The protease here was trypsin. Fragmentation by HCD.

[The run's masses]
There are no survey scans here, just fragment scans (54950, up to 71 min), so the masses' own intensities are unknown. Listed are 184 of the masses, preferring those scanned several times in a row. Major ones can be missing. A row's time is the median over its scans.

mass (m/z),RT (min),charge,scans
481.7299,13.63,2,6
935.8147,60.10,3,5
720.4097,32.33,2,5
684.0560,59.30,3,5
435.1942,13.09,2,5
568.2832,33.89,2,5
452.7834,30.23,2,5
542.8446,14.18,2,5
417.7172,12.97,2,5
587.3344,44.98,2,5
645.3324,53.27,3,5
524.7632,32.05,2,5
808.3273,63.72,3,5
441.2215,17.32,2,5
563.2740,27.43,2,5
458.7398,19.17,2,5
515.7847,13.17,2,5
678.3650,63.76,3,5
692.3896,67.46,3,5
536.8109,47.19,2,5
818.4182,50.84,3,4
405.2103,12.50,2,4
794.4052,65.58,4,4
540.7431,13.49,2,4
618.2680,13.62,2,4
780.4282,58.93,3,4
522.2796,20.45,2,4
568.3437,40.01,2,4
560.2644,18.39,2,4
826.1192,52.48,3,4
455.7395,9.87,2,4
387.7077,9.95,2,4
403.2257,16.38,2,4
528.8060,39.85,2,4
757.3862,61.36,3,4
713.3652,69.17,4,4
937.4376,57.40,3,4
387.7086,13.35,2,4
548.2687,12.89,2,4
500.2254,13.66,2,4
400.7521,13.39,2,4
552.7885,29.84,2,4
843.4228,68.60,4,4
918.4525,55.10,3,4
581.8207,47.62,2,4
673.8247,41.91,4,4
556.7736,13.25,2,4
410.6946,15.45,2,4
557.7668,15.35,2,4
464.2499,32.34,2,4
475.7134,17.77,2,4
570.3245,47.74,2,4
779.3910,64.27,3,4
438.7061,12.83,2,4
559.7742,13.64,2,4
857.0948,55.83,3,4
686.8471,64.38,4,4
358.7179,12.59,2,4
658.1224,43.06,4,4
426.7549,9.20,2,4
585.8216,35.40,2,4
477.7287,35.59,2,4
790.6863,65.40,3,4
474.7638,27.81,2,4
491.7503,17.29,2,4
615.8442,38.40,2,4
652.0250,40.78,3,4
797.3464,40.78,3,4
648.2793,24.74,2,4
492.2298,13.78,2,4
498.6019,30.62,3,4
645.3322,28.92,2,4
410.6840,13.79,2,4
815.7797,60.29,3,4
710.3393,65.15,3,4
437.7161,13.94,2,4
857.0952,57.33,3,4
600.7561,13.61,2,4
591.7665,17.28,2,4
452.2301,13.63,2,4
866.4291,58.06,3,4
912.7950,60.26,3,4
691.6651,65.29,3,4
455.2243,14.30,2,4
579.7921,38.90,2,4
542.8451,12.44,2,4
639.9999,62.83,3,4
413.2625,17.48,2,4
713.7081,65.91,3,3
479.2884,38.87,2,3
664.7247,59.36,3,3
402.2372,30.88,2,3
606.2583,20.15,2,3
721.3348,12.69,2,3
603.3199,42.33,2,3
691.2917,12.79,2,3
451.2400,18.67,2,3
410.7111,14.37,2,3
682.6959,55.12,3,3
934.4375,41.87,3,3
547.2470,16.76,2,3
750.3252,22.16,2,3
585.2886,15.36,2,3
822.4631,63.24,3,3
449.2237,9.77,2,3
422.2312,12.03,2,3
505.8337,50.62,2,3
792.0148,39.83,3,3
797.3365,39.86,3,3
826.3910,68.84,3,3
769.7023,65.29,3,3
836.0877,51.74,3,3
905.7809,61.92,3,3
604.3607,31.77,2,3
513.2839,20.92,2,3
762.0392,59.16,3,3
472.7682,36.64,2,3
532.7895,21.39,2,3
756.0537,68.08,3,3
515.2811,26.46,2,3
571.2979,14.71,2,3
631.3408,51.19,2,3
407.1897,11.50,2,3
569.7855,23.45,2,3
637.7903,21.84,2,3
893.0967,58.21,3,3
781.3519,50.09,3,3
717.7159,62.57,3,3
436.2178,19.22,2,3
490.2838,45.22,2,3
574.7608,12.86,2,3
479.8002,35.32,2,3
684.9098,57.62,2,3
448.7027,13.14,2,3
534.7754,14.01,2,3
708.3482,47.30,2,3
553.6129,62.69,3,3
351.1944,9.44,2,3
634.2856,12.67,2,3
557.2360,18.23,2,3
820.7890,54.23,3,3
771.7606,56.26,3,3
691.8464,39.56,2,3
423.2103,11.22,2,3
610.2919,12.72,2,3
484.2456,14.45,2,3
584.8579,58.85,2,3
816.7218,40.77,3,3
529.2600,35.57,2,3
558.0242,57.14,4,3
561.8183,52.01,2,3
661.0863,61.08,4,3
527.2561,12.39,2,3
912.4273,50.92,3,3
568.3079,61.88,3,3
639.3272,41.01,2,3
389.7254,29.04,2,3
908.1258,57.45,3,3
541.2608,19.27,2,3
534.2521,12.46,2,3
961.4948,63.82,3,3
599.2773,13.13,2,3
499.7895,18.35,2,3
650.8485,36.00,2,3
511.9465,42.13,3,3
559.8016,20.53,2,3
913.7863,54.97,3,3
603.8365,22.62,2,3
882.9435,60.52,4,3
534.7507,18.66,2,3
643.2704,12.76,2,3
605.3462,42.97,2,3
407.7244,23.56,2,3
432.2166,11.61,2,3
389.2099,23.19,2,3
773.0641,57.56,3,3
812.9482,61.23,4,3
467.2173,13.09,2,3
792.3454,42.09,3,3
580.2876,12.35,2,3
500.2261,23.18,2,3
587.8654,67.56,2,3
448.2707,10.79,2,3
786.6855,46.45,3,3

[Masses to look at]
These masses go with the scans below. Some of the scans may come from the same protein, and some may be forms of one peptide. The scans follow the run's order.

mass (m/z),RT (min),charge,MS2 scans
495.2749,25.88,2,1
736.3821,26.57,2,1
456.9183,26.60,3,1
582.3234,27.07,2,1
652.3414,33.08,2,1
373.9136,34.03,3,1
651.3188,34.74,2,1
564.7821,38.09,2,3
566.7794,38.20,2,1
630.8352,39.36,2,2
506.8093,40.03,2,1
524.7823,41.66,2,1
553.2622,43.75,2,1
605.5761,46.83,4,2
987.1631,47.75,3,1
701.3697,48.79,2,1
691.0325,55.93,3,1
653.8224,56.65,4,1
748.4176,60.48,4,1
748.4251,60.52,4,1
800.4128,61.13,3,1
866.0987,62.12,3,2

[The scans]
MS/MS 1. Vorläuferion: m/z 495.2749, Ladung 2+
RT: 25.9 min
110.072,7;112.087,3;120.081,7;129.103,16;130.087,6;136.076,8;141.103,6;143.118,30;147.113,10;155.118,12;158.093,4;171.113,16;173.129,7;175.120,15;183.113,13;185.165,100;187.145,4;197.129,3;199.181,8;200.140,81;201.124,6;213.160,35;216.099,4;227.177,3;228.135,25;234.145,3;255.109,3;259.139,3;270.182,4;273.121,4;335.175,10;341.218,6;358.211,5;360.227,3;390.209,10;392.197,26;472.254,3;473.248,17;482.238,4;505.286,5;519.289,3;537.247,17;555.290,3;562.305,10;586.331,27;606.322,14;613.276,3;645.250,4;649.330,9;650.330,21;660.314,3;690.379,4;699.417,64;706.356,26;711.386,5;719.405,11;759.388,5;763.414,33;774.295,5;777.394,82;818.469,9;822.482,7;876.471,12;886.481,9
Interpreted peaks: a2 (185.165), y9 (777.394), b2 (213.160), y4 (392.197), y8 (706.356), int(VAG) (228.135), y1-H2O (129.103), y10 (876.471), y1 (147.113), y3 (335.175), y6 (562.305), y7 (649.330), b4 (341.218), y1-NH3 (130.087), y5 (505.286), y9-H2O (759.388), int(AGS) (216.099), int(AGSG) (273.121)
Best candidate: LVAGSGIGGMK
Confidence in the match: high
Other possibilities: none close

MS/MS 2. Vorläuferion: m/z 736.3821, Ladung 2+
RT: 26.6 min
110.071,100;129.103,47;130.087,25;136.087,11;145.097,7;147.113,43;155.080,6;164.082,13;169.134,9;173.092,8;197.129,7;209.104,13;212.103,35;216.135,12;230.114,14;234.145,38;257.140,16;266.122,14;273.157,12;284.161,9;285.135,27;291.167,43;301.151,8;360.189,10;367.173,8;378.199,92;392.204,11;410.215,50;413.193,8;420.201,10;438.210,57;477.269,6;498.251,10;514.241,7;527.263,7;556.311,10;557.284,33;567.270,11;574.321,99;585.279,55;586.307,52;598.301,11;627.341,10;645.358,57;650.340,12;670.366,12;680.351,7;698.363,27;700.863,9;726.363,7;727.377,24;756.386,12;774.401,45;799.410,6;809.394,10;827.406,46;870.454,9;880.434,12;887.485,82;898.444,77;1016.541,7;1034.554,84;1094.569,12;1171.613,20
Interpreted peaks: imm(H) (110.071), y6 (574.321), y4 (378.199), y10 (1034.554), y9 (887.485), b9 (898.444), b5 (438.210), y7 (645.358), b6 (585.279), y11 2+ (586.307), a5 (410.215), y1-H2O (129.103), b8 (827.406), y8 (774.401), y3 (291.167), y1 (147.113), y2 (234.145), b3-H2O (212.103), a6 (557.284), b7 (698.363), int(HF) (285.135), y1-NH3 (130.087), precursor-H2O 2+ (727.377), y11 (1171.613), int(HF-CO) (257.140), b3 (230.114), int(AH) (209.104), b9-H2O (880.434), y8-H2O (756.386), a7 (670.366), y2-H2O (216.135), y13 2+ (650.340), b11 (1094.569), y3-H2O (273.157), b6-H2O (567.270), b10 2+ (498.251), y4-H2O (360.189), b8-H2O (809.394), b5-H2O (420.201), y6-H2O (556.311), y14 2+ (700.863), int(PVS) (284.161), y9-NH3 (870.454), int(PV-CO) (169.134), int(GAHF) (413.193), b2 (173.092), b4 (301.151), int(TGAH) (367.173), a2 (145.097), int(PV) (197.129), b7-H2O (680.351), y10-H2O (1016.541), int(HFLE) (527.263), y5 (477.269), b2-H2O (155.080), a8 (799.410)
Best candidate: ATGAHFLEAPVSGSK
Confidence in the match: high
Other possibilities: none close

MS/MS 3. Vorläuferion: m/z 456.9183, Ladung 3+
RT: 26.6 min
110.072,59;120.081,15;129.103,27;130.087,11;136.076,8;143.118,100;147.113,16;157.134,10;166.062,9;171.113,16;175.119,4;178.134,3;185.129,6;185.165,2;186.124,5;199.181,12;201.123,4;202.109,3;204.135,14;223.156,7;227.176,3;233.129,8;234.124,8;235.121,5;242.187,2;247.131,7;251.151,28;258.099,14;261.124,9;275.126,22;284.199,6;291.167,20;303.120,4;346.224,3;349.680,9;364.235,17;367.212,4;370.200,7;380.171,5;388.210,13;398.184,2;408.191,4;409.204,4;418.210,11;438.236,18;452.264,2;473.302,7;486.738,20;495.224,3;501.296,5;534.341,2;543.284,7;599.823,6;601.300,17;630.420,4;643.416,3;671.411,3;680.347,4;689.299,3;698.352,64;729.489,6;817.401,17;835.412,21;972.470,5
Interpreted peaks: a2 (143.118), y6 (698.352), imm(H) (110.072), int(LH) (251.151), y1-H2O (129.103), int(HH) (275.126), y7 (835.412), y8 2+ (486.738), y3 (291.167), y4 (438.236), y7-H2O (817.401), int(ILH) (364.235), y5 (601.300), b2 (171.113), y1 (147.113), imm(F) (120.081), y2 (204.135), int(LHH) (388.210), int(LI-CO) (199.181), y1-NH3 (130.087), y7 2+ (418.210), int(PY) (261.124), y6 2+ (349.680), imm(Y) (136.076), int(PY-CO) (233.129), int(LH-CO) (223.156), y9 2+ (543.284), int(HH-CO) (247.131), b3 (284.199), y10 2+ (599.823), int(HP) (235.121), int(ILHH) (501.296), y2-H2O (186.124), y8 (972.470), y6-H2O (680.347), int(PYF) (408.191), y7-H2O 2+ (409.204), int(PYFS) (495.224), int(LI) (227.176), b5 (534.341), int(HPY) (398.184)
Best candidate: GLILHHPYFSGK
Confidence in the match: high
Other possibilities: none close

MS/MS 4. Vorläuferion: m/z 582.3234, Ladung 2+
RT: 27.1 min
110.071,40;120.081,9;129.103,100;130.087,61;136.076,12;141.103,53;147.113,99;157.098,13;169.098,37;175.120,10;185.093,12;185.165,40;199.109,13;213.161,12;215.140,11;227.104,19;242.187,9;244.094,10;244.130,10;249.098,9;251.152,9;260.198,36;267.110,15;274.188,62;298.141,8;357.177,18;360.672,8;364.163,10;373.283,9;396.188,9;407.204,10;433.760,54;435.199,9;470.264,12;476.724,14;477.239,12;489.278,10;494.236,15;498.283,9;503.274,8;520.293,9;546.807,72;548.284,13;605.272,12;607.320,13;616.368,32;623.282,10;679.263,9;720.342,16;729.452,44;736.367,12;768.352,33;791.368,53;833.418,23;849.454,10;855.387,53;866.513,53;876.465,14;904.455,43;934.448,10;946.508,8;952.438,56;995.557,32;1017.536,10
Interpreted peaks: y1-H2O (129.103), y1 (147.113), y9 2+ (546.807), y1-NH3 (130.087), y7 2+ (433.760), y7 (866.513), a2 (141.103), b7 (791.368), y6 (729.452), b8 (904.455), imm(H) (110.071), b2 (169.098), y2 (260.198), y8 (995.557), y5 (616.368), int(PE) (227.104), int(LNE) (357.177), int(EH) (267.110), int(EHLN) (494.236), a8 (876.465), b5 (548.284), int(PE-CO) (199.109), int(LNEL) (470.264), int(PEH) (364.163), b9 (1017.536), int(NE) (244.094), y8-H2O 2+ (489.278), a4 (407.204), y3 (373.283), int(EH-H2O) (249.098), y8 2+ (498.283), int(HL) (251.152), a5 (520.293), b4 (435.199), b7 2+ (396.188), y2-H2O (242.187), b3 (298.141)
Best candidate: APEHLNELLK
Confidence in the match: high
Other possibilities: none close

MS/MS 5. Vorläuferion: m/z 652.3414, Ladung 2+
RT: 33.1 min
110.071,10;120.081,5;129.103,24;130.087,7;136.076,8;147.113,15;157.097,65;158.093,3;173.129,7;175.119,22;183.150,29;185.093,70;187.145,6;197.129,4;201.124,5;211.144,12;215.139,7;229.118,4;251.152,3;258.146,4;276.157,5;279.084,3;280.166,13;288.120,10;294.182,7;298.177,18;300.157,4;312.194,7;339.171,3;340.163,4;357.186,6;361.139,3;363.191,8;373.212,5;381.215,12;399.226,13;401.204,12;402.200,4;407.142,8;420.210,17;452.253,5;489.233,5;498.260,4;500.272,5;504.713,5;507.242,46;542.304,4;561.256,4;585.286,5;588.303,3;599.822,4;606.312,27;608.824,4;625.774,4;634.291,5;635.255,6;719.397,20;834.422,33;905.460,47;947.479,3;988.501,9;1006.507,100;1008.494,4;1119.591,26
Interpreted peaks: y10 (1006.507), b2 (185.093), a2 (157.097), y9 (905.460), y5 (507.242), y8 (834.422), int(PI-CO) (183.150), y6 (606.312), y11 (1119.591), y1-H2O (129.103), y7 (719.397), b3 (298.177), y4 (420.210), y1 (147.113), b3-H2O (280.166), b4 (399.226), int(PI) (211.144), int(ITAD) (401.204), b4-H2O (381.215), int(TAD) (288.120), y10-H2O (988.501), y3 (363.191), y1-NH3 (130.087), int(PIT) (312.194), int(IT) (215.139), int(PIT-H2O) (294.182), int(IT-CO) (187.145), int(DI-CO) (201.124), b6 (585.286), b5-H2O (452.253), y5-H2O (489.233), y2 (276.157), y2-H2O (258.146), y12-H2O 2+ (599.822), int(ADI) (300.157), y12 2+ (608.824), y4-H2O (402.200), int(IT-H2O) (197.129), int(DI) (229.118), int(PITAD) (498.260), y6-H2O (588.303), int(SGSE) (361.139)
Best candidate: SPITADIVSGSEK
Confidence in the match: high
Other possibilities: none close

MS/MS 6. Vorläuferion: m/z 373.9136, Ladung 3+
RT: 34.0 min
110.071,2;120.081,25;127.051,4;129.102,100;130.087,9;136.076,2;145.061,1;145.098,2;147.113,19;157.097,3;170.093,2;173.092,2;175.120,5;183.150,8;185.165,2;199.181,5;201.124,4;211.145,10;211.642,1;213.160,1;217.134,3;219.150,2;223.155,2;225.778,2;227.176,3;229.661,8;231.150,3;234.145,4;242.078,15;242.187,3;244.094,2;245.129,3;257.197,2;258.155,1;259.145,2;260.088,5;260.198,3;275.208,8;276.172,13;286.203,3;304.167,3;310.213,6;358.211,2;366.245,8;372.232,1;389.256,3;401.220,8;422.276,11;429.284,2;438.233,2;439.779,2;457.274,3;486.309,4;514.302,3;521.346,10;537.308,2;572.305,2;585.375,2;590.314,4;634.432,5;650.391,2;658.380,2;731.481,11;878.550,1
Interpreted peaks: y1-H2O (129.102), imm(F) (120.081), y1 (147.113), y6 (731.481), y3 (422.276), y4 (521.346), y1-NH3 (130.087), y2 (275.208), y6 2+ (366.245), int(PLV) (310.213), y5 (634.432), b4 (486.309), b3 (389.256), b2 (242.187), int(FPL) (358.211), y2-H2O (257.197), int(PLVFK) (585.375), y7 2+ (439.779), y7 (878.550), b3-NH3 (372.232), y3 2+ (211.642)
Best candidate: IKFPLVFKK
Confidence in the match: high
Other possibilities: none close

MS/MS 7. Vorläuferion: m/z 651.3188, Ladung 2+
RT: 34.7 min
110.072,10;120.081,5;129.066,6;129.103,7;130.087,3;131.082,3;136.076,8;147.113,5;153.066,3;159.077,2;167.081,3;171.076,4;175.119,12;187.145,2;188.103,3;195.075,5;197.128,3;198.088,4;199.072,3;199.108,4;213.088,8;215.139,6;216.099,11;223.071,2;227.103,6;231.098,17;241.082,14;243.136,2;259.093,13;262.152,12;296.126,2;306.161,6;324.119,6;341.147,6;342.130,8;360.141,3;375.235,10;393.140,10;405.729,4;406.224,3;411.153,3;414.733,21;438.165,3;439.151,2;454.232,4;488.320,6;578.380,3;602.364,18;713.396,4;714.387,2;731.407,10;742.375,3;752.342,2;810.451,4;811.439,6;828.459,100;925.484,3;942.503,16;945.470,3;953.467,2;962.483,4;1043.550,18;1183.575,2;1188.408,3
Interpreted peaks: y7 (828.459), y7 2+ (414.733), y5 (602.364), y9 (1043.550), a2 (231.098), y8 (942.503), b2-H2O (241.082), b2 (259.093), y1 (175.119), y2 (262.152), int(TN) (216.099), y6 (731.407), y3 (375.235), b3-H2O (342.130), y4 (488.320), int(PE) (227.103), y7-NH3 (811.439), int(NPE) (341.147), int(PENL) (454.232), int(TN-H2O) (198.088), y7-H2O (810.451), y7-H2O 2+ (405.729), int(PE-CO) (199.108), y6-H2O (713.396), y8-NH3 (925.484), y7-NH3 2+ (406.224), int(TN-CO) (188.103), b3 (360.141), y6-NH3 (714.387)
Best candidate: EETNPENLLSR
Confidence in the match: high
Other possibilities: none close

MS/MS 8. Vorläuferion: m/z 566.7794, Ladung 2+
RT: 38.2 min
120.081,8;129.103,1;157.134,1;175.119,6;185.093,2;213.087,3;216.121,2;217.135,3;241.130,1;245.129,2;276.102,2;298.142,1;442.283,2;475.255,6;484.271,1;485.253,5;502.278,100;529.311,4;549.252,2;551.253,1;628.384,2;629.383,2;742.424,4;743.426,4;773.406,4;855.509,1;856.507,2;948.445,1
Interpreted peaks: imm(F) (120.081), y7 (773.406), b2 (213.087), a2 (185.093), y1-H2O (129.103)
Best candidate: DPFPAEIESK
Confidence in the match: low
Other possibilities: none close
Likely co-fragmented peptide: SGMINVSPIGR, charge 2, m/z 565.80; its peaks: y1 (175.119), b3 (276.102), y5 (529.311), y7 (742.424), y8 (855.509)

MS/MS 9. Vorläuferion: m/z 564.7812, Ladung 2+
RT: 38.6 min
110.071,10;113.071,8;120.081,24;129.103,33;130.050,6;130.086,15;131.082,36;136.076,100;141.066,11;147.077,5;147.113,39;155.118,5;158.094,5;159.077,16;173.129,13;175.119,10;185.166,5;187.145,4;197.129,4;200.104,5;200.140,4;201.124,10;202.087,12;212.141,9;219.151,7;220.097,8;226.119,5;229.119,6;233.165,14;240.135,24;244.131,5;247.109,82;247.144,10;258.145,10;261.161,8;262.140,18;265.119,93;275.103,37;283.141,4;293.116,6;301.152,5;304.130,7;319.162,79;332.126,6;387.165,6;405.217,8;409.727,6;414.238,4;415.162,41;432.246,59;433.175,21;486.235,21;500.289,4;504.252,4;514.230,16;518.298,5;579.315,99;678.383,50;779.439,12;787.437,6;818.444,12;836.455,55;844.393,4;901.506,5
Interpreted peaks: imm(Y) (136.076), y5 (579.315), a2 (265.119), y3 (319.162), y4 (432.246), y8 (836.455), y6 (678.383), y1 (147.113), b2-H2O (275.103), int(GT-CO) (131.082), y1-H2O (129.103), int(GTV-H2O) (240.135), imm(F) (120.081), b4-H2O (433.175), y2 (262.140), int(GT) (159.077), y1-NH3 (130.086), int(FL-CO) (233.165), int(TV-CO) (173.129), y7 (779.439), y8-H2O (818.444), int(GT-H2O) (141.066), int(TV) (201.124), int(VF) (247.144), int(GTV) (258.145), int(FL) (261.161), int(GTVF) (405.217), int(VF-CO) (219.151), y8-H2O 2+ (409.727), b2 (293.116), b3-H2O (332.126), y2-H2O (244.131), y3-H2O (301.152), y4-H2O (414.238)
Best candidate: EYGTVFLGDK
Confidence in the match: low
Other possibilities: EYGTVFIGDK (low)

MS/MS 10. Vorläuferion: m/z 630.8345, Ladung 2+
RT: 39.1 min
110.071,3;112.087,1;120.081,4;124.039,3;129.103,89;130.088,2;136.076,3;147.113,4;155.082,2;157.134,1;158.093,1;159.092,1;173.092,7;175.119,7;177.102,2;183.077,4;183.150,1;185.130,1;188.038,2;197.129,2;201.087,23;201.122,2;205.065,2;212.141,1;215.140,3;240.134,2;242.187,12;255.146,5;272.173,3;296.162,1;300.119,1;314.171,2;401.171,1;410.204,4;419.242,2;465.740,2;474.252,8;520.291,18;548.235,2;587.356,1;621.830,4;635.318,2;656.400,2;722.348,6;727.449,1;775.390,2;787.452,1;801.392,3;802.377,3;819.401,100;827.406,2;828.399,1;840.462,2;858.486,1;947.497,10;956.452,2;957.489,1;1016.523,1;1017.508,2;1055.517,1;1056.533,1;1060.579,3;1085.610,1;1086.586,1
Interpreted peaks: y7 (819.401), b2 (201.087), y4 (520.291), int(LK) (242.187), y8 (947.497), y8 2+ (474.252), a2 (173.092), y1 (175.119), y6 (722.348), y2-NH3 (255.146), imm(F) (120.081), b2-H2O (183.077), y7 2+ (410.204), precursor-H2O 2+ (621.830), y7-H2O (801.392), y2 (272.173), y9 (1060.579), y7-NH3 (802.377), b3 (314.171), y5 (635.318), int(PSDTF) (548.235), y3 (419.242), y8-NH3 2+ (465.740), int(PSD) (300.119), int(AL-CO) (157.134), y1-NH3 (158.093), int(AL) (185.130), imm(R-NH3) (112.087), b3-H2O (296.162)
Best candidate: EALKPSDTFPR
Confidence in the match: high
Other possibilities: none close

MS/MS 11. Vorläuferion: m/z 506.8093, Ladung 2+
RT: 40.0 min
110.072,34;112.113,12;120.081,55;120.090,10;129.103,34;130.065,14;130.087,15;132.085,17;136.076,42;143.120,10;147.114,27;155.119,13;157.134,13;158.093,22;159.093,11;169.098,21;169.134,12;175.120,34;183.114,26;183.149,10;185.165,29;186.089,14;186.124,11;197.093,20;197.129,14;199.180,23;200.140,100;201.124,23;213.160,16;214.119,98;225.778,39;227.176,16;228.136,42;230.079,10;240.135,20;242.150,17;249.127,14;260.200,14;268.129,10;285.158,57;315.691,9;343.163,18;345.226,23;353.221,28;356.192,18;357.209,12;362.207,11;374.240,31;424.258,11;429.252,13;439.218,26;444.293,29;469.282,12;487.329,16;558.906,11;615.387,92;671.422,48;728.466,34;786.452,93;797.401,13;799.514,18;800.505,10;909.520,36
Interpreted peaks: b2 (214.119), y6 (615.387), b3 (285.158), y7 (728.466), y1-H2O (129.103), y3 (374.240), y1 (147.114), b2-NH3 (197.093), y8 (799.514), int(ALG) (242.150), y4 (487.329), y1-NH3 (130.087), y2 (260.200), y3-NH3 (357.209), a2 (186.124), b3-NH3 (268.129)
Best candidate: VNALGALNLK
Confidence in the match: high
Other possibilities: none close

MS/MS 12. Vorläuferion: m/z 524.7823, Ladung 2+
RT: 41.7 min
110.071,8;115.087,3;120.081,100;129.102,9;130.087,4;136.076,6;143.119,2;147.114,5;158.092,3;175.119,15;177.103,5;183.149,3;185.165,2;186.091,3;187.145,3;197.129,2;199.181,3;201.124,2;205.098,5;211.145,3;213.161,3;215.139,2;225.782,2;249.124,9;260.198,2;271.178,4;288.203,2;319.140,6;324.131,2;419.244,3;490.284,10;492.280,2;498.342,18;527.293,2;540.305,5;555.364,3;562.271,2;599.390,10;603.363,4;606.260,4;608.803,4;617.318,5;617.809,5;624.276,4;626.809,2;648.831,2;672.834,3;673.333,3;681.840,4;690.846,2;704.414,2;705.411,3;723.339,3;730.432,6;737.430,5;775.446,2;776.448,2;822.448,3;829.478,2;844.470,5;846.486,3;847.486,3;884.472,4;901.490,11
Interpreted peaks: imm(F) (120.081), y4 (498.342), y1 (175.119), y8 (901.490), y5 (599.390), b3 (319.140), y6 (730.432), y7 (844.470), b2 (205.098), a2 (177.103), y2-NH3 (271.178), y8-NH3 (884.472), int(PL) (211.145), int(PL-CO) (183.149), y1-NH3 (158.092), y2 (288.203)
Best candidate: FGNMTPLLR
Confidence in the match: high
Other possibilities: none close
Likely co-fragmented peptide: EGHAQTVAATLAMLR, charge 3, m/z 523.61; its peaks: b3 (324.131), y3 (419.244), y4 (490.284), y5 (603.363), b6 (624.276), y6 (704.414), b7 (723.339), y8 (846.486)

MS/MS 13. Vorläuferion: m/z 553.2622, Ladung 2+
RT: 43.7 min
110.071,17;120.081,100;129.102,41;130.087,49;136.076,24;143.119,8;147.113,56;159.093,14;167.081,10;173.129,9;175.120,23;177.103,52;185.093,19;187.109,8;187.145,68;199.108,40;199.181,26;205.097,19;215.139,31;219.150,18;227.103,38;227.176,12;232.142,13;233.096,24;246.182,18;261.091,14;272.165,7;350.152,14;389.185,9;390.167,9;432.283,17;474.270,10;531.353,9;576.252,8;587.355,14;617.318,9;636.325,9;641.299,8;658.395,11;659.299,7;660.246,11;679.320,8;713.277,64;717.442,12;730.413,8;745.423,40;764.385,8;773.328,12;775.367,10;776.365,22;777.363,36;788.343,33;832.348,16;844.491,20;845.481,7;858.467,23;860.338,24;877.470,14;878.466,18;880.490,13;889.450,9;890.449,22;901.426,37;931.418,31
Interpreted peaks: imm(F) (120.081), b6 (713.277), y1 (147.113), a2 (177.103), y1-NH3 (130.087), y1-H2O (129.102), y7 (901.426), y6 (788.343), b7 (860.338), b2 (205.097), y2 (246.182), a7 (832.348), y5-H2O (641.299), y5 (659.299)
Best candidate: GFLEEDFVK, carrying a sodium ion in place of a proton (+21.982 Da) at an undetermined site
Confidence in the match: low
Other possibilities: GFIEEDFVK and a sodium ion in place of a proton (+21.982 Da), position not fixed by the fragments (low)

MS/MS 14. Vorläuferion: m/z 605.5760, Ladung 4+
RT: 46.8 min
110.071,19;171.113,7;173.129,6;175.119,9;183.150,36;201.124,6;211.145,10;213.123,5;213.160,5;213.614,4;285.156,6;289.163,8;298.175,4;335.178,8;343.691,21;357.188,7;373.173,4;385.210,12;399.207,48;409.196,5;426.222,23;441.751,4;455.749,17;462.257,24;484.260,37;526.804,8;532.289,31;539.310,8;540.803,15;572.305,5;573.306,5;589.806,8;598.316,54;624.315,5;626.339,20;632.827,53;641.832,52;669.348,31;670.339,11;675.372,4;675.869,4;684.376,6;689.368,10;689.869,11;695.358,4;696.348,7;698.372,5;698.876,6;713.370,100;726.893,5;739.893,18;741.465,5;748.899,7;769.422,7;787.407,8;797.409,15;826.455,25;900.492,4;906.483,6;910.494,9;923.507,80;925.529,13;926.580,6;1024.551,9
Interpreted peaks: y6 (713.370), y8 (923.507), b10 2+ (598.316), b11-H2O 2+ (632.827), b11 2+ (641.832), b6 2+ (399.207), b8 2+ (484.260), int(PI-CO) (183.150), b5 (669.348), b4 (532.289), y7 (826.455), y8 2+ (462.257), y3 (426.222), y5 (626.339), imm(H) (110.071), b13-H2O 2+ (739.893), b7 2+ (455.749), b9 2+ (540.803), b6 (797.409), int(PISS) (385.210), b12-H2O 2+ isotope (689.869), int(PI) (211.145), b12-H2O 2+ (689.368), b7 (910.494), y1 (175.119), y9 (1024.551), y4 (539.310), b10-NH3 2+ (589.806), y2 (289.163), b5 2+ (335.178), y6 2+ (357.188), b13 2+ (748.899), y6-NH3 (696.348), int(LG) (171.113), y8-NH3 (906.483), int(SL-CO) (173.129), int(SL) (201.124), b12 2+ isotope (698.876), y3-NH3 (409.196), y13 2+ (726.893), b12 2+ (698.372), int(GLDS) (373.173), y3 2+ (213.614), y6-H2O (695.358), int(PIS) (298.175)
Best candidate: RLFDHQLGLDSLTPISSIHNR
Confidence in the match: high
Other possibilities: none close

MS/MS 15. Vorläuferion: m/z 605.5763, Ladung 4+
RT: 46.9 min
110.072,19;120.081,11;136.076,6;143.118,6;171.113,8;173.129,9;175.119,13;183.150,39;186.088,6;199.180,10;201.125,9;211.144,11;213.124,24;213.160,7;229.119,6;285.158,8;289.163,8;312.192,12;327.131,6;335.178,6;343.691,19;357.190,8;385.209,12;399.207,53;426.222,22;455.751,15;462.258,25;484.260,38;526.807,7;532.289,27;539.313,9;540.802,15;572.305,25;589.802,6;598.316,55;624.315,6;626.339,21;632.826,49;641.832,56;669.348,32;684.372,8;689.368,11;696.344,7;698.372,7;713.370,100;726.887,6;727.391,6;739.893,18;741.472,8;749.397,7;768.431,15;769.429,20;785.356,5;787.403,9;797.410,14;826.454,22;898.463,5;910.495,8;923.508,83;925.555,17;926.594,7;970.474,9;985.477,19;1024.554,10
The same precursor as scan 14 and at about the same time. Recurring here: that scan's y3, y5, y6, y6 2+, y7, y8, y8 2+ and y9.
Interpreted peaks: y6 (713.370), y8 (923.508), b11 2+ (641.832), b10 2+ (598.316), b6 2+ (399.207), b11-H2O 2+ (632.826), int(PI-CO) (183.150), b8 2+ (484.260), b5 (669.348), b4 (532.289), y8 2+ (462.258), y7 (826.454), y3 (426.222), y5 (626.339), imm(H) (110.072), b13-H2O 2+ (739.893), b7 2+ (455.751), b9 2+ (540.802), b6 (797.410), y1 (175.119), int(LTP) (312.192), int(PISS) (385.209), b12-H2O 2+ (689.368), int(PI) (211.144), imm(F) (120.081), y9 (1024.554), int(SL-CO) (173.129), int(SL) (201.125), y6 2+ (357.190), y2 (289.163), int(LG) (171.113), b7 (910.495), b12 2+ (698.372), y6-NH3 (696.344), int(LD) (229.119), b10-NH3 2+ (589.802), int(LG-CO) (143.118), b5 2+ (335.178)
Best candidate: RLFDHQLGLDSLTPISSIHNR
Confidence in the match: high
Other possibilities: none close

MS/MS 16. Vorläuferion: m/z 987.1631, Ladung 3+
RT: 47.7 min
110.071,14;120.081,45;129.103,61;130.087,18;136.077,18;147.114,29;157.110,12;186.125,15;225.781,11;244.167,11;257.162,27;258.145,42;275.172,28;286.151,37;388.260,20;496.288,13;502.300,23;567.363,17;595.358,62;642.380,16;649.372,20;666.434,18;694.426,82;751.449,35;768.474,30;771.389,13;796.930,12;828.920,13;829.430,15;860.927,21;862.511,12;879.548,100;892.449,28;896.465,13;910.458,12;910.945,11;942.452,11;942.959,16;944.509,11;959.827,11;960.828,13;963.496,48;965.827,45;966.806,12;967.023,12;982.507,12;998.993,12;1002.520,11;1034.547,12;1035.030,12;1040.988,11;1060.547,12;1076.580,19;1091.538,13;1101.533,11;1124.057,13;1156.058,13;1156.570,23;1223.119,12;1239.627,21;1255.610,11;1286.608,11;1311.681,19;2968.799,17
Interpreted peaks: b8 (879.548), b6 (694.426), b5 (595.358), y1-H2O (129.103), y8 (963.496), imm(F) (120.081), precursor-CH4SO 3+ (965.827), y2-NH3 (258.145), b2 (286.151), b7 (751.449), y1 (147.114), y2 (275.172), y7 (892.449), y2-H2O (257.162), b20 2+ isotope (1156.570), y4 (502.300), b15 2+ (860.927), y10 (1239.627), y3 (388.260), y5 (649.372), y9 (1076.580), a6 (666.434), y1-NH3 (130.087), imm(Y) (136.077), a5 (567.363), b16 2+ isotope (942.959), int(GK) (186.125), b20 2+ (1156.058), b4 (496.288), b19 2+ (1091.538), b17 2+ (998.993), b8-NH3 (862.511), y17 2+ (1040.988), b16 2+ (942.452), b22 2+ (1286.608)
Best candidate: REPLVVGKPSTFM[+15.9949]M[+15.9949]DYLANEFNIQK
Confidence in the match: high
Other possibilities: none close

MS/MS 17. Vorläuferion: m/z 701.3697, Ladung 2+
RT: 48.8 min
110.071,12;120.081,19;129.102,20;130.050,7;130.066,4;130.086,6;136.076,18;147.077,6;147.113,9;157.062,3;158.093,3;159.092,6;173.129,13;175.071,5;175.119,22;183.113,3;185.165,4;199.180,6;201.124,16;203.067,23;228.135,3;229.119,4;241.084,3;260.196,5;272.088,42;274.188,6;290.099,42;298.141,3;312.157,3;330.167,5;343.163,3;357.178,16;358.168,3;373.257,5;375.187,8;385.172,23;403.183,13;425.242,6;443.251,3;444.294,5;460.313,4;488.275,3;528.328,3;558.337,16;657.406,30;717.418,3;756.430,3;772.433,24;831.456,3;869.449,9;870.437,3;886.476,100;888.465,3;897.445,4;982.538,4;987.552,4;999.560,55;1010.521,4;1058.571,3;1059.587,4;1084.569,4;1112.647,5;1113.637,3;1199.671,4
Interpreted peaks: y8 (886.476), y9 (999.560), b3 (290.099), b3-H2O (272.088), y6 (657.406), y7 (772.433), b2 (203.067), b4-H2O (385.172), y1 (175.119), y5 (558.337), int(SL) (201.124), b4 (403.183), int(SL-CO) (173.129), y8-NH3 (869.449), a4 (375.187), y2 (274.188), a2 (175.071), y10 (1112.647), y4 (444.294), y3 (373.257), y11 (1199.671), y9-NH3 (982.538), int(SL-H2O) (183.113), int(IN) (228.135), int(IND) (343.163), y1-NH3 (158.093)
Best candidate: SDSLINDVNAVVR
Confidence in the match: high
Other possibilities: none close

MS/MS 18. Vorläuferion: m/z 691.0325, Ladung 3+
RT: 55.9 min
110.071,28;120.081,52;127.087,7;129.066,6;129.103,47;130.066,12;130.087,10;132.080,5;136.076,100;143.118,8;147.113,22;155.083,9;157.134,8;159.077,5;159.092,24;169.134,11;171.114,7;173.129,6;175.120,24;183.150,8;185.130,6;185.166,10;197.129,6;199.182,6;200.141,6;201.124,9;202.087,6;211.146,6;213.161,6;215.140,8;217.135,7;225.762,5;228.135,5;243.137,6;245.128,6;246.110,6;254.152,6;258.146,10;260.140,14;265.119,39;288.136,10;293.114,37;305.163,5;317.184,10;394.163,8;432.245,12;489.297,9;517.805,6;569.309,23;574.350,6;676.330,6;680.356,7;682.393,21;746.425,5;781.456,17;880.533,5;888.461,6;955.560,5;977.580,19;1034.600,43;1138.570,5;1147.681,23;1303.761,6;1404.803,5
Interpreted peaks: imm(Y) (136.076), y1-H2O (129.103), y10 (1034.600), a2 (265.119), b2 (293.114), imm(H) (110.071), imm(W) (159.092), y5 (569.309), y11 (1147.681), y1 (147.113), y6 (682.393), y9 (977.580), y7 (781.456), int(TW-CO) (260.140), y4 (432.245), int(PV-CO) (169.134), y1-NH3 (130.087), int(VL-CO) (185.166), int(TGV) (258.146), int(TW) (288.136), y9 2+ (489.297), int(GP) (155.083), b3 (394.163), int(LG-CO) (143.118), int(LG) (171.114), int(GP-CO) (127.087), int(GPV) (254.152), y13 (1303.761), y10 2+ (517.805), int(PV) (197.129), y11 2+ (574.350), int(STG) (246.110), int(VL) (213.161), y15 2+ (746.425), y8 (880.533), int(TG) (159.077), y14 (1404.803)
Best candidate: YETWSTGVLGPVVLHGLDK
Confidence in the match: high
Other possibilities: none close

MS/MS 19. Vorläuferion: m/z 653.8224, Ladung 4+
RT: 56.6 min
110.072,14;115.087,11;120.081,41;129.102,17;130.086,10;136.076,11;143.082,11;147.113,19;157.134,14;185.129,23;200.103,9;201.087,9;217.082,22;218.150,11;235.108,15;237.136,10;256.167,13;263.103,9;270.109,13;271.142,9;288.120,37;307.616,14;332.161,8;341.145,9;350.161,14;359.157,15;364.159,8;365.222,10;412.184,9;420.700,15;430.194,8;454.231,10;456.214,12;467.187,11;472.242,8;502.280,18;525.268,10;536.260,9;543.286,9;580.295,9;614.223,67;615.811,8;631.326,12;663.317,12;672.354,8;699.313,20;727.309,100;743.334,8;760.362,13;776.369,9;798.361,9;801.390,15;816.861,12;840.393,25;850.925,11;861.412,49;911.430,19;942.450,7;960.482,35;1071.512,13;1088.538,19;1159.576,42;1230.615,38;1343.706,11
Interpreted peaks: b6 (727.309), b5 (614.223), y7 (861.412), y10 (1159.576), imm(F) (120.081), y11 (1230.615), int(ASE) (288.120), y8 (960.482), b7 (840.393), int(LA) (185.129), int(SE) (217.082), a6 (699.313), b8 (911.430), y9 (1088.538), y1 (147.113), y4 (502.280), y1-H2O (129.102), int(AASE) (359.157), b7 2+ (420.700), int(LA-CO) (157.134), imm(H) (110.072), b5 2+ (307.616), y9-NH3 (1071.512), y6 (760.362), int(LAA) (256.167), int(ASE-H2O) (270.109), b8 2+ (456.214), y5 (631.326), int(AA-CO) (115.087), int(AA) (143.082), b4 (467.187), y12 (1343.706), y2 (218.150), y1-NH3 (130.086), b2 (237.136), y3 (365.222), y10 2+ (580.295), int(EA) (201.087), int(AQ) (200.103), y9-NH3 2+ (536.260), int(AAQ) (271.142), y11 2+ (615.811), y12 2+ (672.354), y6-NH3 (743.334), b6 2+ (364.159)
Best candidate: VHDDM[+15.9949]LLAASEALAAQVTEEHFAK
Confidence in the match: high
Other possibilities: none close

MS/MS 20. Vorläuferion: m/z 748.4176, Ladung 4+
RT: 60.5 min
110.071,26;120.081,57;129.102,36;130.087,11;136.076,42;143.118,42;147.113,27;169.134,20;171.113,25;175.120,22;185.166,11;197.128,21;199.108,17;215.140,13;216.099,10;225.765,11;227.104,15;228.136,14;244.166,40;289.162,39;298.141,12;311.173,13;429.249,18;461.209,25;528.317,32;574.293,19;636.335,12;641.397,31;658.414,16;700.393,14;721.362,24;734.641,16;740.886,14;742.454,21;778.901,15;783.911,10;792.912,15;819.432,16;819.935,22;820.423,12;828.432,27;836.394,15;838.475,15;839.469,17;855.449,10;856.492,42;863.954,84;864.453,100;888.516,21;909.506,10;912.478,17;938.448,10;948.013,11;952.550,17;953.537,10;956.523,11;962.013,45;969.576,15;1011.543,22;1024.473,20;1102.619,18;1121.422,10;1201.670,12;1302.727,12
Interpreted peaks: b17 2+ isotope (864.453), b17 2+ (863.954), imm(F) (120.081), b19 2+ (962.013), a2 (143.118), imm(Y) (136.076), y8 (856.492), y2 (244.166), y1-H2O (129.102), y5 (528.317), y6 (641.397), b16 2+ (828.432), y1 (147.113), imm(H) (110.071), b2 (171.113), b16-H2O 2+ isotope (819.935), b20 2+ (1011.543), int(PV) (197.128), y7 (742.454), int(PV-CO) (169.134), y4 (429.249), y8-NH3 (839.469), y9-NH3 (952.550), b18 2+ (912.478), b16-H2O 2+ (819.432), b15 2+ (792.912), y8-H2O (838.475), y9 (969.576), int(LN) (228.136), int(IT) (215.140), y1-NH3 (130.087), b9 (956.523), int(NT) (216.099), b15-H2O 2+ (783.911)
Best candidate: AVYSAITHLGVTHFSAAPVVLNTIVNAPK
Confidence in the match: high
Other possibilities: none close

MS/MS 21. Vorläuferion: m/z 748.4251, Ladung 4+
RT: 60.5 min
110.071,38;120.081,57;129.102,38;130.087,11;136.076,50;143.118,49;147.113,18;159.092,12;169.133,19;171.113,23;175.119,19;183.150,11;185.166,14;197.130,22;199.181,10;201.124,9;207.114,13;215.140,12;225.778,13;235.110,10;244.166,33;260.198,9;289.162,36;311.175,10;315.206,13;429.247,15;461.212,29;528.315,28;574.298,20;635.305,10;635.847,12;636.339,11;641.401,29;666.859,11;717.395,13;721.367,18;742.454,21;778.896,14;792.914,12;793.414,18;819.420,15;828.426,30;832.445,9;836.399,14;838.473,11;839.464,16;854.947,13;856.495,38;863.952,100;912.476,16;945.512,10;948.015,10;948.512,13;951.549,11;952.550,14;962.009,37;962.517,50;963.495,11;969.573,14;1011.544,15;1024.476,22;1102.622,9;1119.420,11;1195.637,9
Same precursor as scan 20 and at about the same time. The peaks in common include scan 20's y1, y2, y4, y5, y6, y7, y8 and y9.
Interpreted peaks: b17 2+ (863.952), imm(F) (120.081), b19 2+ isotope (962.517), imm(Y) (136.076), a2 (143.118), y8 (856.495), y1-H2O (129.102), imm(H) (110.071), b19 2+ (962.009), y2 (244.166), b16 2+ (828.426), y6 (641.401), y5 (528.315), b2 (171.113), int(PV) (197.130), y7 (742.454), int(PV-CO) (169.133), b15 2+ isotope (793.414), y1 (147.113), b18 2+ (912.476), y8-NH3 (839.464), b20 2+ (1011.544), b16-H2O 2+ (819.420), y4 (429.247), y9 (969.573), y9-NH3 (952.550), b17-H2O 2+ (854.947), int(FS-CO) (207.114), y3 (315.206), int(IT) (215.140), b15 2+ (792.914), y1-NH3 (130.087), y8-H2O (838.473), b13-H2O 2+ (666.859), int(FS) (235.110), int(VT) (201.124), b12-H2O (1195.637)
Best candidate: AVYSAITHLGVTHFSAAPVVLNTIVNAPK
Confidence in the match: fairly high
Other possibilities: none close

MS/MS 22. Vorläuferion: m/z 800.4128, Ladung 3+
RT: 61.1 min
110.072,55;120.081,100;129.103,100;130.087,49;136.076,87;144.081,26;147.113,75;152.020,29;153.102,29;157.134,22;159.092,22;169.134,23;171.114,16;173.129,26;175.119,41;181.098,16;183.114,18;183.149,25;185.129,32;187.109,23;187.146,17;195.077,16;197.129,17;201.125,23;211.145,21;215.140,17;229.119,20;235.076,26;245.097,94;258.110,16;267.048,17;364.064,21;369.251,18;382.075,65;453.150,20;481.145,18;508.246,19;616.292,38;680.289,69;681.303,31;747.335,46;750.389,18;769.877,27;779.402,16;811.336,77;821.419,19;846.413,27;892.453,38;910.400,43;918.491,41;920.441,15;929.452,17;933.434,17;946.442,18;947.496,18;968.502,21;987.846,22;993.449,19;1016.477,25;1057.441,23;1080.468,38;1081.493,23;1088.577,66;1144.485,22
Interpreted peaks: y1-H2O (129.103), imm(F) (120.081), y1 (147.113), y11 (1088.577), y1-NH3 (130.087), y9 (892.453), b2 (185.129), a2 (157.134), b10 (968.502), y8 (821.419), y3 2+ (183.114), b4 (369.251)
Best candidate: LALALGDENAVPM[+15.9949]PVAAAANEAFK
Confidence in the match: fairly high
Other possibilities: none close

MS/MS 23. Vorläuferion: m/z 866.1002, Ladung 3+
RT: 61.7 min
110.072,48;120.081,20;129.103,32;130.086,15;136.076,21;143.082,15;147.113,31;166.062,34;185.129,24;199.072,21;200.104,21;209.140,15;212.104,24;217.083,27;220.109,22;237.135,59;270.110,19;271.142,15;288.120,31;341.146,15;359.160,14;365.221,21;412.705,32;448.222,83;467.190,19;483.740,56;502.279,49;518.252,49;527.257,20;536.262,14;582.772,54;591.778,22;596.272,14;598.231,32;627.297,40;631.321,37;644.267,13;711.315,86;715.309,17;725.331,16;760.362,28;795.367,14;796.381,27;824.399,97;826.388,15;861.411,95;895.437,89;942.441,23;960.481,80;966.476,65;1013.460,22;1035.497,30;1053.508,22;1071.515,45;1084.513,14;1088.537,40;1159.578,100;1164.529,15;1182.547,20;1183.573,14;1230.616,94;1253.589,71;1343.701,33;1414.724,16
Compared with scan 19, this peptide measures about 15.98 Da lighter. Shared peaks include that scan's y5, y6, y7, y8, y9, y10, y11 and y12. Shifted by that mass, divided by the ion's charge: scan 19's b5 to 598.231, b6 to 711.315, b7 to 824.399, b7 2+ to 412.705, b8 to 895.437.
Interpreted peaks: y10 (1159.578), b7 (824.399), y7 (861.411), y11 (1230.616), b8 (895.437), b6 (711.315), b8 2+ (448.222), y8 (960.481), b12 (1253.589), b9 (966.476), b2 (237.135), b9 2+ (483.740), b11-H2O 2+ (582.772), b10-H2O 2+ (518.252), y4 (502.279), imm(H) (110.072), y9-NH3 (1071.515), b12 2+ (627.297), y9 (1088.537), y5 (631.321), y12 (1343.701), b7 2+ (412.705), b5 (598.231), y1-H2O (129.103), y1 (147.113), int(ASE) (288.120), b10-H2O (1035.497), y6 (760.362), int(SE) (217.083), int(LA) (185.129), b11 2+ (591.778), b10 (1053.508), int(AQ) (200.104), y3 (365.221), int(SE-H2O) (199.072), b10 2+ (527.257), imm(F) (120.081), b11 (1182.547), b4 (467.190), int(ASE-H2O) (270.110), y13 (1414.724), a2 (209.140), int(AA) (143.082), b11-H2O (1164.529), y1-NH3 (130.086), int(AAQ) (271.142), y9-NH3 2+ (536.262), int(AASE) (359.160)
Best candidate: VHDDMLLAASEALAAQVTEEHFAK
Confidence in the match: fairly high
Other possibilities: none close

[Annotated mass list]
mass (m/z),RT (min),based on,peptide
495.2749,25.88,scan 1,LVAGSGIGGMK
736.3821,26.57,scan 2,ATGAHFLEAPVSGSK
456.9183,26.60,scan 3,GLILHHPYFSGK
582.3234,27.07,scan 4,APEHLNELLK
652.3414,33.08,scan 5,SPITADIVSGSEK
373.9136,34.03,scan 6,IKFPLVFKK
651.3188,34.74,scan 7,EETNPENLLSR
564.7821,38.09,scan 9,EYGTVFLGDK (I or L uncertain)
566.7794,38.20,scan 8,DPFPAEIESK (uncertain)
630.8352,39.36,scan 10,EALKPSDTFPR
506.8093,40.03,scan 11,VNALGALNLK
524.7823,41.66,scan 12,FGNMTPLLR
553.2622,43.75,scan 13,GFLEEDFVK with a sodium ion in place of a proton (+21.982 Da); the site is not settled (I or L uncertain)
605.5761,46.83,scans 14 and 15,RLFDHQLGLDSLTPISSIHNR
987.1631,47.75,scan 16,REPLVVGKPSTFM[+15.9949]M[+15.9949]DYLANEFNIQK
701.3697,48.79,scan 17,SDSLINDVNAVVR
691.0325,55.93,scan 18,YETWSTGVLGPVVLHGLDK
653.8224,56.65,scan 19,VHDDM[+15.9949]LLAASEALAAQVTEEHFAK
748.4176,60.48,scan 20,AVYSAITHLGVTHFSAAPVVLNTIVNAPK
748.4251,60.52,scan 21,AVYSAITHLGVTHFSAAPVVLNTIVNAPK
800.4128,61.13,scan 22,LALALGDENAVPM[+15.9949]PVAAAANEAFK
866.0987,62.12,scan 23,VHDDMLLAASEALAAQVTEEHFAK